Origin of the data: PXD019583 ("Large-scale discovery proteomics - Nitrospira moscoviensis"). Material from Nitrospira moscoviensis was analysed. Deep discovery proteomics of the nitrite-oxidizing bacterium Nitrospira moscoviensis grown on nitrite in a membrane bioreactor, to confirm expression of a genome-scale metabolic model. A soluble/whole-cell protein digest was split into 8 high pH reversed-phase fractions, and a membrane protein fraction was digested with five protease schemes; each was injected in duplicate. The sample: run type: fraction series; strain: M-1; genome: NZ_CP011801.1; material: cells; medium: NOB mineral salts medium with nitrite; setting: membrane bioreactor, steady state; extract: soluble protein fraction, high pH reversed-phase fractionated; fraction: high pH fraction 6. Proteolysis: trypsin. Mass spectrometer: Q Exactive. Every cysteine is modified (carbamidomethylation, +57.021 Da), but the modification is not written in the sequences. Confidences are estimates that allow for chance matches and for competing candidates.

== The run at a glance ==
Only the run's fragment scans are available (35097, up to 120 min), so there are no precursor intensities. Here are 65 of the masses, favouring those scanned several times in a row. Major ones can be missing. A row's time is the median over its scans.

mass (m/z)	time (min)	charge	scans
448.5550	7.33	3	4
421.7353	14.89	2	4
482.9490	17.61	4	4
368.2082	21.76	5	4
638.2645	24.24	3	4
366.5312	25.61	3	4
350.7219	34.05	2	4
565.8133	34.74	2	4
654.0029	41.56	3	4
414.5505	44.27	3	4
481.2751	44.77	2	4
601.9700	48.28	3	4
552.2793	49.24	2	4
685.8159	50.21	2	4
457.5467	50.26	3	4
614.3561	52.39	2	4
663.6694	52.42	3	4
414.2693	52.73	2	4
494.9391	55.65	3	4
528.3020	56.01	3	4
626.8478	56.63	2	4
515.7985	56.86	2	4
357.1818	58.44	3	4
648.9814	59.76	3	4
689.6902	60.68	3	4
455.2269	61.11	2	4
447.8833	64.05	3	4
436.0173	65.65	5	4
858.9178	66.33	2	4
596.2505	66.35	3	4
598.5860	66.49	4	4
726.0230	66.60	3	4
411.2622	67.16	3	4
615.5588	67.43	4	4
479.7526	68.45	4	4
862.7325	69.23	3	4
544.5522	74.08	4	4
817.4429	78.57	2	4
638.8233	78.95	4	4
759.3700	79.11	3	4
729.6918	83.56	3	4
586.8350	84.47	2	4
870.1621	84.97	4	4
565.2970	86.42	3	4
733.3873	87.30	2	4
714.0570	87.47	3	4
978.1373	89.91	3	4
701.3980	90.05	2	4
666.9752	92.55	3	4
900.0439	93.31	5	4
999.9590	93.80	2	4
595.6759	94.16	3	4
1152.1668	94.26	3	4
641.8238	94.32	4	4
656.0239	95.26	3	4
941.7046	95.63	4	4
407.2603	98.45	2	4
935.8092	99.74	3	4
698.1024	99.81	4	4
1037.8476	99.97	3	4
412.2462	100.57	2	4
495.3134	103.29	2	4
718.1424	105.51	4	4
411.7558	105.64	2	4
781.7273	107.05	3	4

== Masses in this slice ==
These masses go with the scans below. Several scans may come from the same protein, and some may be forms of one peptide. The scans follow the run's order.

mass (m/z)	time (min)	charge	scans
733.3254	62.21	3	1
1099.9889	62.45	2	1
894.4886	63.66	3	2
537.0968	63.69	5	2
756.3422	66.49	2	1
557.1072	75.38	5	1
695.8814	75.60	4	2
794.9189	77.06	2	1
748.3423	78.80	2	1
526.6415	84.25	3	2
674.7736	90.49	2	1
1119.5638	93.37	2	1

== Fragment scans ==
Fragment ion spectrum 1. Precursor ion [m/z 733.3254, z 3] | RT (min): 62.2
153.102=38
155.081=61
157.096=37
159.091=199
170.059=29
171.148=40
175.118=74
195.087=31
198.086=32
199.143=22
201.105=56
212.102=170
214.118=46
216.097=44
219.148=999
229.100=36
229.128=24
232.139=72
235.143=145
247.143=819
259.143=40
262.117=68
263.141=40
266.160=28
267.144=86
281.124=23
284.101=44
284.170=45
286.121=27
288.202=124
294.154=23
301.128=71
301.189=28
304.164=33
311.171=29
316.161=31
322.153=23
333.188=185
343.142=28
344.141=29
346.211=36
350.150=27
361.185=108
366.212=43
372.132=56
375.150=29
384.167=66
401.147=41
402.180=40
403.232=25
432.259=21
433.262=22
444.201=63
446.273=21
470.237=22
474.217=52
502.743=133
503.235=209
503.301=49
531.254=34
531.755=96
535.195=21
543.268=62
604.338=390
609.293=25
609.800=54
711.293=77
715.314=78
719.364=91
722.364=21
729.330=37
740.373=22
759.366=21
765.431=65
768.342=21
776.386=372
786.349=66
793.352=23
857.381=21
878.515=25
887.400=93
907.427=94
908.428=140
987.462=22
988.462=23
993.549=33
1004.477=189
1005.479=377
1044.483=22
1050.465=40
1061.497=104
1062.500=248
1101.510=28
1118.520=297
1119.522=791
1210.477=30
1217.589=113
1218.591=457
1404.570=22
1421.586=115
Matched peaks: 284.170 is y2 +HK | 444.201 is y3 +C | 543.268 is y4 +V | 715.314 is y6 +GD | 786.349 is y7 +A | 887.400 is y8 +T | 1050.465 is y9 +Y | 1210.477 is y10 +C | 1421.586 is y12 +PN | 711.293 is y12++ | 263.141 is b2 +VY | 266.160 is y2-H2O | 267.144 is y2-NH3 | 768.342 is y7-H2O | 1404.570 is y12-NH3 | 759.366 is b6-H2O | 235.143 is a2 | 159.091 is immonium W
Peptide matches: {"VYWNTIPNCYTAGDVCHK": 0.90}
Likely co-fragmented peptide: FVVGGPMGDTGLTGR/2 at m/z 732.36, with 175.118 is y1 | 232.139 is y2 | 247.143 is b2 | 333.188 is y3 | 346.211 is b3 | 403.232 is b4 | 446.273 is y4 | 604.338 is y6 | 719.364 is y7 | 776.386 is y8 | 907.427 is y9 | 1004.477 is y10 | 1061.497 is y11 | 1118.520 is y12 | 1217.589 is y13

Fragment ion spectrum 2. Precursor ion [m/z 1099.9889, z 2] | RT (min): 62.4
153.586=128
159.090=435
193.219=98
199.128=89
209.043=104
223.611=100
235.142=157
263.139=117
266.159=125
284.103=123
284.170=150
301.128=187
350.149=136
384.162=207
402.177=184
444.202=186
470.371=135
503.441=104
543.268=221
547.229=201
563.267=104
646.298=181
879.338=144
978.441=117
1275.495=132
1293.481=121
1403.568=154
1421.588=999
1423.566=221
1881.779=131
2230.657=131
Matched peaks: 284.170 is y2 +HK | 444.202 is y3 +C | 543.268 is y4 +V | 1421.588 is y12 | 263.139 is b2 +VY | 563.267 is b4 +WN | 266.159 is y2-H2O | 1403.568 is y12-H2O | 646.298 is b5-H2O | 235.142 is a2 | 301.128 is int(WN) | 350.149 is int(YW) | 384.162 is int(WNT-H2O) | 402.177 is int(WNT) | 159.090 is immonium W
Peptide matches: {"VYWNTIPNCYTAGDVCHK selected as M+1": 0.90}

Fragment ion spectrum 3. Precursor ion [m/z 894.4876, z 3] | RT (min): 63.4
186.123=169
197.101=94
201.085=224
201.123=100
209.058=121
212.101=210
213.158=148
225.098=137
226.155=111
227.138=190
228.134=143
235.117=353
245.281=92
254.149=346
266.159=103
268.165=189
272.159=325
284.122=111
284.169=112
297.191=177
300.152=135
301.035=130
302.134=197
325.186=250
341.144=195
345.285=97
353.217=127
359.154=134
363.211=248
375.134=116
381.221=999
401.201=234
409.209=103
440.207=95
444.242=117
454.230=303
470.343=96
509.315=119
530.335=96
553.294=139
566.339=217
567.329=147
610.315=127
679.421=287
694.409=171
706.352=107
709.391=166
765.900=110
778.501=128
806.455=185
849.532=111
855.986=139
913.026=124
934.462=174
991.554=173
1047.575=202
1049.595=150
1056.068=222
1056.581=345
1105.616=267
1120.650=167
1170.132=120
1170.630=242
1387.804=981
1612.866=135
Matched peaks: 284.169 is y2 +HK | 381.221 is y3 +P | 509.315 is y4 +K | 566.339 is y5 +G | 679.421 is y6 +I | 778.501 is y7 +V | 849.532 is y8 +A | 1049.595 is y10 +EA | 1120.650 is y11 +A | 1387.804 is y14 +PAV | 694.409 is y14++ | 806.455 is y16++ +SH | 855.986 is y17++ +V | 991.554 is y20++ +SAL | 1056.068 is y21++ +E | 1105.616 is y22++ +V | 1170.132 is y23++ +E | 272.159 is b3 +LGT | 266.159 is y2-H2O | 363.211 is y3-H2O | 1047.575 is y21-NH3++ | 254.149 is b3-H2O | 325.186 is b4-H2O | 454.230 is b5-H2O | 553.294 is b6-H2O | 186.123 is int(GK) | 197.101 is int(SH-CO) | 201.085 is int(AE) | 213.158 is int(LV) | 225.098 is int(SH) | 226.155 is int(KP) | 235.117 is int(HP) | 268.165 is int(PAV) | 284.122 is int(TAE-H2O) | 300.152 is int(AEV) | 302.134 is int(TAE) | 359.154 is int(GTAE) | 401.201 is int(TAEV) | 1170.630 is y23++ iso1
Peptide matches: {"LGTAEVESALVSHPAVAEAAVIGKPHK": 0.99}

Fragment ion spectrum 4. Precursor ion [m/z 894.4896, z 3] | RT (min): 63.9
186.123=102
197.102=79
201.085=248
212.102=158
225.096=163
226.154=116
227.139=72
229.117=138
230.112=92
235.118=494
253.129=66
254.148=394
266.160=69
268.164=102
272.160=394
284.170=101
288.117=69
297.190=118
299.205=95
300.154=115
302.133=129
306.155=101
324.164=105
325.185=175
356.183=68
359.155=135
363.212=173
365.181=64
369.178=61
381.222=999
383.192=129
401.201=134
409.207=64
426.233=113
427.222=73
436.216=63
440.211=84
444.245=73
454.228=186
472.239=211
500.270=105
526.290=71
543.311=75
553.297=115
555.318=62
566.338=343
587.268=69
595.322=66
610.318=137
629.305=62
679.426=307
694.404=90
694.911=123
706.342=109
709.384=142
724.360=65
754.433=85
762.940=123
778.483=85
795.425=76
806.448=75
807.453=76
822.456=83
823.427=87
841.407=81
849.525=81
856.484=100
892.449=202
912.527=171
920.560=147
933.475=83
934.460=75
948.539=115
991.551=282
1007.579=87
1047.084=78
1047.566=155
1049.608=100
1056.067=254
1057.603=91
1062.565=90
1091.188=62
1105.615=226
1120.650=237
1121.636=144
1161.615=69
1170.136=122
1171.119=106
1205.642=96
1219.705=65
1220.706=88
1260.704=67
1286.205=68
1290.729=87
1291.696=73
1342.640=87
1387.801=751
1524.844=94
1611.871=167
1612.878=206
Same precursor as scan 3 and at about the same time. Shared peaks include that scan's y11, y14, y14++, y16++, y20++, y21++, y22++ and y23++.
Matched peaks: 284.170 is y2 +HK | 381.222 is y3 +P | 566.338 is y5 +GK | 679.426 is y6 +I | 778.483 is y7 +V | 849.525 is y8 +A | 920.560 is y9 +A | 1049.608 is y10 +E | 1120.650 is y11 +A | 1219.705 is y12 +V | 1290.729 is y13 +A | 1387.801 is y14 +P | 694.404 is y14++ | 1524.844 is y15 +H | 762.940 is y15++ | 1611.871 is y16 +S | 806.448 is y16++ | 912.527 is y18++ +LV | 991.551 is y20++ +SA | 1056.067 is y21++ +E | 1105.615 is y22++ +V | 1170.136 is y23++ +E | 1205.642 is y24++ +A | 272.160 is b3 +LGT | 472.239 is b5 +AE | 266.160 is y2-H2O | 363.212 is y3-H2O | 754.433 is y15-NH3++ | 1047.084 is y21-H2O++ | 1047.566 is y21-NH3++ | 1161.615 is y23-NH3++ | 254.148 is b3-H2O | 325.185 is b4-H2O | 454.228 is b5-H2O | 553.297 is b6-H2O | 444.245 is a5 | 186.123 is int(GK) | 197.102 is int(SH-CO) | 201.085 is int(AE) | 212.102 is int(GTA-H2O) | 225.096 is int(SH) | 226.154 is int(KP) | 229.117 is int(EV) | 230.112 is int(GTA) | 235.118 is int(HP) | 268.164 is int(PAV) | 288.117 is int(ESA) | 299.205 is int(IGK) | 300.154 is int(AEV) | 302.133 is int(TAE) | 306.155 is int(HPA) | 324.164 is int(VSH) | 359.155 is int(GTAE) | 401.201 is int(TAEV) | 694.911 is y14++ iso1 | 1220.706 is y12 iso1 | 1612.878 is y16 iso1
Peptide matches: {"LGTAEVESALVSHPAVAEAAVIGKPHK": 0.99}

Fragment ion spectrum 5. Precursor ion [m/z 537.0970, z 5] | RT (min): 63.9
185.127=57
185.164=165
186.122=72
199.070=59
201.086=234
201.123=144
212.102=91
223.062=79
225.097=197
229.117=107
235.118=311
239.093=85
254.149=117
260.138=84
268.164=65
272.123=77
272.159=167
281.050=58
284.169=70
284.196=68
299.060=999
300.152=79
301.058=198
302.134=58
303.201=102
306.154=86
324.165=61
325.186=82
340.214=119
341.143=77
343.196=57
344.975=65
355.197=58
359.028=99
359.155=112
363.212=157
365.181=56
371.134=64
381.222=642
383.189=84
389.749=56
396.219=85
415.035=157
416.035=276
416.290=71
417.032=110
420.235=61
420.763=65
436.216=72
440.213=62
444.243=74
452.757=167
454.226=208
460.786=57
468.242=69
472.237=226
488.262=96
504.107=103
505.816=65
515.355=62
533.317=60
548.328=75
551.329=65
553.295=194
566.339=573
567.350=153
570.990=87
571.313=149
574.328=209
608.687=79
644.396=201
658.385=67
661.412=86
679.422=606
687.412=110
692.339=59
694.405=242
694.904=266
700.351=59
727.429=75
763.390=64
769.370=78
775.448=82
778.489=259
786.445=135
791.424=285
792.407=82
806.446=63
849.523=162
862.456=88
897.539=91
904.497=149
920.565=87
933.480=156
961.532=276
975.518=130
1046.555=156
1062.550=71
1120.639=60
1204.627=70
The same neutral mass as scan 4, in a different charge state and at about the same time. The peaks in common include that scan's y5, y6, y7, y8, y9, y11, y14++ and y16++.
Matched peaks: 284.169 is y2 +HK | 381.222 is y3 +P | 566.339 is y5 +GK | 679.422 is y6 +I | 340.214 is y6++ | 778.489 is y7 +V | 389.749 is y7++ | 849.523 is y8 +A | 920.565 is y9 +A | 460.786 is y9++ | 1120.639 is y11 +AE | 694.405 is y14++ +PAV | 806.446 is y16++ +SH | 570.990 is y17+++ +V | 608.687 is y18+++ +L | 272.159 is b3 +LGT | 343.196 is b4 +A | 472.237 is b5 +E | 700.351 is b7 +VE | 363.212 is y3-H2O | 254.149 is b3-H2O | 325.186 is b4-H2O | 454.226 is b5-H2O | 553.295 is b6-H2O | 769.370 is b8-H2O | 444.243 is a5 | 268.164 is int(PAV) | 272.123 is int(AEA) | 284.196 is int(ALV) | 300.152 is int(AEV) | 302.134 is int(TAE) | 306.154 is int(HPA) | 324.165 is int(VSH) | 359.155 is int(GTAE) | 420.235 is int(GKPH) | 468.242 is int(PAVAE) | 694.904 is y14++ iso1
Peptide matches: {"LGTAEVESALVSHPAVAEAAVIGKPHK": 0.99}

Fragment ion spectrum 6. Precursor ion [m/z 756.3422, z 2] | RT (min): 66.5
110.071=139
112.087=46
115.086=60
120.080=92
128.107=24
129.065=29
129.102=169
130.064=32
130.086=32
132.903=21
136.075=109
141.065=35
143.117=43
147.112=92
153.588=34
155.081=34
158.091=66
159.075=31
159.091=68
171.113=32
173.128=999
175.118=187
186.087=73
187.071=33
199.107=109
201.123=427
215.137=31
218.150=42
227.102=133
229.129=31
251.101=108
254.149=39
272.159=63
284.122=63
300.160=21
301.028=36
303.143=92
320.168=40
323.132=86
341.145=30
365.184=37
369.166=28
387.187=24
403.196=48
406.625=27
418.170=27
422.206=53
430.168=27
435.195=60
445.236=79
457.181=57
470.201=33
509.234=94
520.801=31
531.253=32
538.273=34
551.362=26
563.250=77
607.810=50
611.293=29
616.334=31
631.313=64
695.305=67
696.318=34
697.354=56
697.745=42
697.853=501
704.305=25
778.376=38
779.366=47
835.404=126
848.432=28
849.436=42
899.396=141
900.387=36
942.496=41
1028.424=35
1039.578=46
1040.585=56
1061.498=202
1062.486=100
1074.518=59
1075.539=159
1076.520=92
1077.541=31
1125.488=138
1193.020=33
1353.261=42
Matched peaks: 147.112 is y1 +K | 218.150 is y2 +A | 365.184 is y3 +M(ox) | 422.206 is y4 +G | 509.234 is y5 +S | 695.305 is y6 +W | 899.396 is y8 +GF | 1125.488 is y10 +PE | 563.250 is y10++ | 201.123 is b2 +SI | 272.159 is b3 +A | 387.187 is b4 +D | 129.102 is y1-H2O | 130.086 is y1-NH3 | 445.236 is y5-CH4SO | 631.313 is y6-CH4SO | 835.404 is y8-CH4SO | 1061.498 is y10-CH4SO | 531.253 is y10-CH4SO++ | 704.305 is y13-NH3++ | 254.149 is b3-H2O | 173.128 is a2 | 284.122 is int(ADP) | 120.080 is immonium F | 159.091 is immonium W
Peptide matches: {"SIADPEGFWSGM(ox)AK": 0.99}

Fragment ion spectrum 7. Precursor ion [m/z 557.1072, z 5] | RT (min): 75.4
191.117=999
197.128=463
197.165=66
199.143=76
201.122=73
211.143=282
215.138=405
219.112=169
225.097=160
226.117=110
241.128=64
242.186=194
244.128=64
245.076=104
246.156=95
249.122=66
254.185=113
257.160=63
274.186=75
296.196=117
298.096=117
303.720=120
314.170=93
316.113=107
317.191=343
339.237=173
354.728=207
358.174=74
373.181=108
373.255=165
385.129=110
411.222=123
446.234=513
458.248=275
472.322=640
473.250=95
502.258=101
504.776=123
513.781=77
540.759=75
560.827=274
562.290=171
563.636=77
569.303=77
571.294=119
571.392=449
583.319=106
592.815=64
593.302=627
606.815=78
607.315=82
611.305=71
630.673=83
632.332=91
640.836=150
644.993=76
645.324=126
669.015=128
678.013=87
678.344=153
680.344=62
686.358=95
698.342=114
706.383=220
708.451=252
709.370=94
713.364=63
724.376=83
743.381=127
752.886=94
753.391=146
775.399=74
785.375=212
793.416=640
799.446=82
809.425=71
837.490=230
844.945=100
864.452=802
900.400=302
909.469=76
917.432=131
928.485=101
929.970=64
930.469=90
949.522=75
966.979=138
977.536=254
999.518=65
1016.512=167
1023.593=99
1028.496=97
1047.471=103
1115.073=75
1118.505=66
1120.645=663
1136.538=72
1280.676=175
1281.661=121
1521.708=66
Matched peaks: 274.186 is y2 +VR | 373.255 is y3 +V | 472.322 is y4 +V | 571.392 is y5 +V | 708.451 is y6 +H | 354.728 is y6++ | 837.490 is y7 +E | 1023.593 is y9 +SV | 1120.645 is y10 +P | 560.827 is y10++ | 1280.676 is y11 +C | 640.836 is y11++ | 709.370 is y12++ +H | 473.250 is y12+++ | 752.886 is y13++ +S | 502.258 is y13+++ | 809.425 is y14++ +L | 844.945 is y15++ +A | 563.636 is y15+++ | 909.469 is y16++ +E | 966.979 is y17++ +D | 644.993 is y17+++ | 1016.512 is y18++ +V | 678.013 is y18+++ | 743.381 is y20+++ +PV | 215.138 is b2 +TI | 257.160 is y2-NH3 | 632.332 is y11-NH3++ | 197.128 is b2-H2O | 296.196 is int(PVV) | 314.170 is int(VVD) | 316.113 is int(DEA) | 339.237 is int(PLK) | 385.129 is int(SHC) | 411.222 is int(PVVD) | 611.305 is int(PVVDEA) | 645.324 is y17+++ iso1 | 678.344 is y18+++ iso1 | 753.391 is y13++ iso1
Peptide matches: {"TIPLKPVVDEALSHCPSVEHVVVVR selected as M+1": 0.99}

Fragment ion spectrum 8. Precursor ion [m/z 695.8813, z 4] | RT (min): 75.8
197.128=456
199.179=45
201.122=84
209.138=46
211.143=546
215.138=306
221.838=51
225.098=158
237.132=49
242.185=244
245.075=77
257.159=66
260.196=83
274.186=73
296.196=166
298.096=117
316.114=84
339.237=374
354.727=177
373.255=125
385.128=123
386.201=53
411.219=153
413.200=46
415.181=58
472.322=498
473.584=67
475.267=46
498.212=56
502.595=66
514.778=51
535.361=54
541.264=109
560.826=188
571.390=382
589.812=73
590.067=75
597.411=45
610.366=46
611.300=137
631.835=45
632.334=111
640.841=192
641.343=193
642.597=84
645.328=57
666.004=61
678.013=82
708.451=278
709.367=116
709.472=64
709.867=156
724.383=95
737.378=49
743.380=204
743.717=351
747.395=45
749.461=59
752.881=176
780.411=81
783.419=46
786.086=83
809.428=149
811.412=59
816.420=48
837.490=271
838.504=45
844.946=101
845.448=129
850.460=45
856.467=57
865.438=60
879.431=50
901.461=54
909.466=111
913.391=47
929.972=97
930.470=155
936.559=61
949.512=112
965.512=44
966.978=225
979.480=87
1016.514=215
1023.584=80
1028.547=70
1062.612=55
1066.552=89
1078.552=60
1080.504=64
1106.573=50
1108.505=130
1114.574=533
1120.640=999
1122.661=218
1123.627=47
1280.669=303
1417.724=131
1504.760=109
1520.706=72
Matched peaks: 274.186 is y2 +VR | 373.255 is y3 +V | 472.322 is y4 +V | 571.390 is y5 +V | 708.451 is y6 +H | 354.727 is y6++ | 837.490 is y7 +E | 936.559 is y8 +V | 1023.584 is y9 +S | 1120.640 is y10 +P | 560.826 is y10++ | 1280.669 is y11 +C | 640.841 is y11++ | 1417.724 is y12 +H | 709.367 is y12++ | 1504.760 is y13 +S | 752.881 is y13++ | 809.428 is y14++ +L | 844.946 is y15++ +A | 909.466 is y16++ +E | 966.978 is y17++ +D | 1016.514 is y18++ +V | 678.013 is y18+++ | 1114.574 is y20++ +PV | 743.380 is y20+++ | 786.086 is y21+++ +K | 215.138 is b2 +TI | 737.378 is b20+++ | 257.159 is y2-NH3 | 631.835 is y11-H2O++ | 632.334 is y11-NH3++ | 197.128 is b2-H2O | 535.361 is b5-H2O | 201.122 is int(LS) | 209.138 is int(HV-CO) | 211.143 is int(IP) | 225.098 is int(SH) | 237.132 is int(HV) | 242.185 is int(LK) | 245.075 is int(DE) | 296.196 is int(PVV) | 298.096 is int(HC) | 316.114 is int(DEA) | 339.237 is int(PLK) | 385.128 is int(SHC) | 411.219 is int(PVVD) | 413.200 is int(PSVE) | 415.181 is int(VDEA) | 498.212 is int(LSHC) | 611.300 is int(PVVDEA) | 641.343 is y11++ iso1 | 709.867 is y12++ iso1 | 743.717 is y20+++ iso1 | 845.448 is y15++ iso1
Peptide matches: {"TIPLKPVVDEALSHCPSVEHVVVVR": 0.99}

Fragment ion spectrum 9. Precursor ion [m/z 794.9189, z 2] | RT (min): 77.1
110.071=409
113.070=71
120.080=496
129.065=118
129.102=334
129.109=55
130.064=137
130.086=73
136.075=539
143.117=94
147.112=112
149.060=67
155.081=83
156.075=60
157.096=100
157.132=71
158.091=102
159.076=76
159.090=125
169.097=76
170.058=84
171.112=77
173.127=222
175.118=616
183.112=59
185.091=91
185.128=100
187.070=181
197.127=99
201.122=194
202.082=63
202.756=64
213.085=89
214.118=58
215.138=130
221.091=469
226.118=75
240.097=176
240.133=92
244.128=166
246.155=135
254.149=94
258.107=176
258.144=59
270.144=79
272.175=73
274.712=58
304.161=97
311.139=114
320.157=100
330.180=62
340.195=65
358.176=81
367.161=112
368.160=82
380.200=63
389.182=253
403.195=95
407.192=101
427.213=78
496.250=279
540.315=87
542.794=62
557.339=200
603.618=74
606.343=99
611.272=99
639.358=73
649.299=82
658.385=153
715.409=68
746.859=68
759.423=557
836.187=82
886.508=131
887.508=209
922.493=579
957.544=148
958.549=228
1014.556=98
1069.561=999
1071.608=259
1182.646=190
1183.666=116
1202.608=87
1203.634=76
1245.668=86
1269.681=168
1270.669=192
Matched peaks: 175.118 is y1 +R | 557.339 is y5 | 658.385 is y6 +T | 759.423 is y7 +T | 922.493 is y8 +Y | 1069.561 is y9 +F | 1182.646 is y10 +I | 1269.681 is y11 +S | 221.091 is b2 +YG | 320.157 is b3 +V | 407.192 is b4 +S | 158.091 is y1-NH3 | 540.315 is y5-NH3 | 389.182 is b4-H2O | 129.102 is int(GV-CO) | 157.096 is int(GV) | 157.132 is int(AI-CO) | 173.127 is int(SI-CO) | 183.112 is int(SI-H2O) | 185.128 is int(AI) | 201.122 is int(SI) | 226.118 is int(GVS-H2O) | 244.128 is int(GVS) | 270.144 is int(PTA) | 311.139 is int(FY) | 120.080 is immonium F | 136.075 is immonium Y
Peptide matches: {"YGVSIFYTTPTAIR": 0.99}

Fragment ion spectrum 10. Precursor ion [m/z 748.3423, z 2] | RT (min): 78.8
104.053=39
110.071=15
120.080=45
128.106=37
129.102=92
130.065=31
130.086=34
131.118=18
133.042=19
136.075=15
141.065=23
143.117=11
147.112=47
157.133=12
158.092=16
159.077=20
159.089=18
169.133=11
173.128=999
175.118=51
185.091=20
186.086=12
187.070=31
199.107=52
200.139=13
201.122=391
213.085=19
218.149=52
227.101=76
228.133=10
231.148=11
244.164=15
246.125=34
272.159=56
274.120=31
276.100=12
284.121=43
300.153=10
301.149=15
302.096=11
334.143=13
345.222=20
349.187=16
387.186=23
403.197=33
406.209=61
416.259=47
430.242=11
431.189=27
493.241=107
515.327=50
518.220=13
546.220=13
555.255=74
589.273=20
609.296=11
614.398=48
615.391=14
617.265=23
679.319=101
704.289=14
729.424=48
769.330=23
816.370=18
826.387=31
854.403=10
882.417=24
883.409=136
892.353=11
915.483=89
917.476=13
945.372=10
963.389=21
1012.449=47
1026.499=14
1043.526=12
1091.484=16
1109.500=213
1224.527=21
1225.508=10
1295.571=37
Compared with scan 6, this peptide measures about 16.00 Da lighter. Recurring here: scan 6's b2, b3, b4, y1 and y2. Moved by the same mass: scan 6's y3 to 349.187, y4 to 406.209, y5 to 493.241, y6 to 679.319, y8 to 883.409.
Matched peaks: 147.112 is y1 +K | 218.149 is y2 +A | 349.187 is y3 +M | 406.209 is y4 +G | 493.241 is y5 +S | 679.319 is y6 +W | 826.387 is y7 +F | 883.409 is y8 +G | 1012.449 is y9 +E | 1109.500 is y10 +P | 555.255 is y10++ | 1224.527 is y11 +D | 1295.571 is y12 +A | 201.122 is b2 +SI | 272.159 is b3 +A | 387.186 is b4 +D | 129.102 is y1-H2O | 130.086 is y1-NH3 | 200.139 is y2-H2O | 1091.484 is y10-H2O | 173.128 is a2 | 244.164 is a3 | 159.077 is int(AD-CO) | 185.091 is int(DP-CO) | 187.070 is int(AD) | 199.107 is int(PE-CO) | 213.085 is int(DP) | 227.101 is int(PE) | 276.100 is int(SGM) | 284.121 is int(ADP) | 300.153 is int(IAD) | 431.189 is int(PEGF) | 617.265 is int(PEGFW) | 104.053 is immonium M | 120.080 is immonium F | 159.089 is immonium W
Peptide matches: {"SIADPEGFWSGMAK": 0.99}
Likely co-fragmented peptide: KFFGECLMNAQGEDVVAGIR/3 at m/z 747.69, with 175.118 is y1 | 345.222 is y3 | 416.259 is y4 | 515.327 is y5 | 609.296 is b5 | 614.398 is y6 | 729.424 is y7 | 769.330 is b6 | 882.417 is b7 | 915.483 is y9

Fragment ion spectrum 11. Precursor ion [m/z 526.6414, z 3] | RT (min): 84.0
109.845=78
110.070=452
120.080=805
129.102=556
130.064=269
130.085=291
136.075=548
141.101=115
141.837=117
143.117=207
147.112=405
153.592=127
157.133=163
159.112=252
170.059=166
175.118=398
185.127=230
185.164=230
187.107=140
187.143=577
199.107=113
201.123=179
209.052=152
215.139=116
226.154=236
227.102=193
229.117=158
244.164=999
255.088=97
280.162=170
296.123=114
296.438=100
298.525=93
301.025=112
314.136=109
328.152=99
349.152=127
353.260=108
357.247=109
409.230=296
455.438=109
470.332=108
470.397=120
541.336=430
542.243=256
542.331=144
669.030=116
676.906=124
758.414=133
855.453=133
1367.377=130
Matched peaks: 147.112 is y1 +K | 244.164 is y2 +P | 357.247 is y3 +L | 541.336 is y5 +PS | 185.127 is b2 +IA | 129.102 is y1-H2O | 130.085 is y1-NH3 | 226.154 is y2-H2O | 157.133 is a2 | 542.243 is int(PSEID)
Peptide matches: {"IAVPSEIDIVPSLPK": 0.90}

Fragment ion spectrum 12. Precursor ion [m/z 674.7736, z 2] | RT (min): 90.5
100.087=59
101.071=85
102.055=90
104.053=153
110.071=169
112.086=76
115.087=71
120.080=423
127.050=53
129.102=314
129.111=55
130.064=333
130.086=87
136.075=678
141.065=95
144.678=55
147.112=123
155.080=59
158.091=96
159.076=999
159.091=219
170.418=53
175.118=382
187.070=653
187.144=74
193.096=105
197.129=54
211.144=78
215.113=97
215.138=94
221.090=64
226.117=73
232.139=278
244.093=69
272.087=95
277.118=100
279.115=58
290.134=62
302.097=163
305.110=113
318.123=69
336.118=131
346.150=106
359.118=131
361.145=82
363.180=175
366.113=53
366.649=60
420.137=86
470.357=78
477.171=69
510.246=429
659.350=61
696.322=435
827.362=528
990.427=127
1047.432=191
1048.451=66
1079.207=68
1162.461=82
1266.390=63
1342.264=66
Matched peaks: 175.118 is y1 +R | 232.139 is y2 +G | 363.180 is y3 +M | 510.246 is y4 +F | 696.322 is y5 +W | 827.362 is y6 +M | 990.427 is y7 +Y | 187.070 is b2 +DA | 302.097 is b3 +D | 359.118 is b4 +G | 158.091 is y1-NH3 | 215.113 is y2-NH3 | 346.150 is y3-NH3 | 159.076 is a2 | 193.096 is int(GY-CO) | 221.090 is int(GY) | 244.093 is int(ADG) | 279.115 is int(FM) | 318.123 is int(MW) | 336.118 is int(DGY) | 104.053 is immonium M | 112.086 is immonium R-NH3 | 120.080 is immonium F | 136.075 is immonium Y | 159.091 is immonium W
Peptide matches: {"DADGYMWFMGR": 0.99}

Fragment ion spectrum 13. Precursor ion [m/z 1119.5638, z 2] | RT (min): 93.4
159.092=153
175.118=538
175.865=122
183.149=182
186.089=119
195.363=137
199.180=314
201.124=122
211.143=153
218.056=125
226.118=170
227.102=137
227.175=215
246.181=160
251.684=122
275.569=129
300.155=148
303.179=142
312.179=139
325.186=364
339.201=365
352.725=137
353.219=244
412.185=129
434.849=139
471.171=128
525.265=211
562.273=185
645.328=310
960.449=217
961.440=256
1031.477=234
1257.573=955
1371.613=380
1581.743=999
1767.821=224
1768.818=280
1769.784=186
Matched peaks: 175.118 is y1 +R | 312.179 is y2 +H | 645.328 is y4 +WF | 960.449 is y6 +WE | 1031.477 is y7 +A | 1257.573 is y9 +PE | 1371.613 is y10 +N | 1581.743 is y12 +PI | 1767.821 is y14 +GE | 227.175 is b2 +IL | 353.219 is b4-H2O | 199.180 is a2 | 183.149 is int(PI-CO) | 211.143 is int(PI) | 227.102 is int(EP) | 325.186 is int(PIN) | 412.185 is int(NPEA) | 159.092 is immonium W | 1768.818 is y14 iso1
Peptide matches: {"ILGSVGEPINPEAWEWFHR selected as M+1": 0.99}

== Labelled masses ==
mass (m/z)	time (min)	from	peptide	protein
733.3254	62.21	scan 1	VYWNTIPNCYTAGDVCHK	acsA
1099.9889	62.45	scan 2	VYWNTIPNCYTAGDVCHK selected as M+1	acsA
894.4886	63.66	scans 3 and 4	LGTAEVESALVSHPAVAEAAVIGKPHK	acsA
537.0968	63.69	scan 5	LGTAEVESALVSHPAVAEAAVIGKPHK	acsA
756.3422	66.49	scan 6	SIADPEGFWSGM(ox)AK	acsA
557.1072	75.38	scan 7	TIPLKPVVDEALSHCPSVEHVVVVR selected as M+1	acsA
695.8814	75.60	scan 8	TIPLKPVVDEALSHCPSVEHVVVVR	acsA
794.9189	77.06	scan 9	YGVSIFYTTPTAIR	acsA
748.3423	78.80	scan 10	SIADPEGFWSGMAK	acsA
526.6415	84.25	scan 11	IAVPSEIDIVPSLPK	acsA
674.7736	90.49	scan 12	DADGYMWFMGR	acsA
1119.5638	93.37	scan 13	ILGSVGEPINPEAWEWFHR selected as M+1	acsA

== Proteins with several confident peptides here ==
- Scans 1, 2, 3, 4, 5, 6, 7, 8, 9, 10, 11, 12 and 13: 8 peptides of Acetate--CoA ligase (acsA, A0A0K2GF43). These scans cover residues 37-50, 197-221, 349-362, 382-400, 484-512, 524-550 and 587-601 of its 629 residues.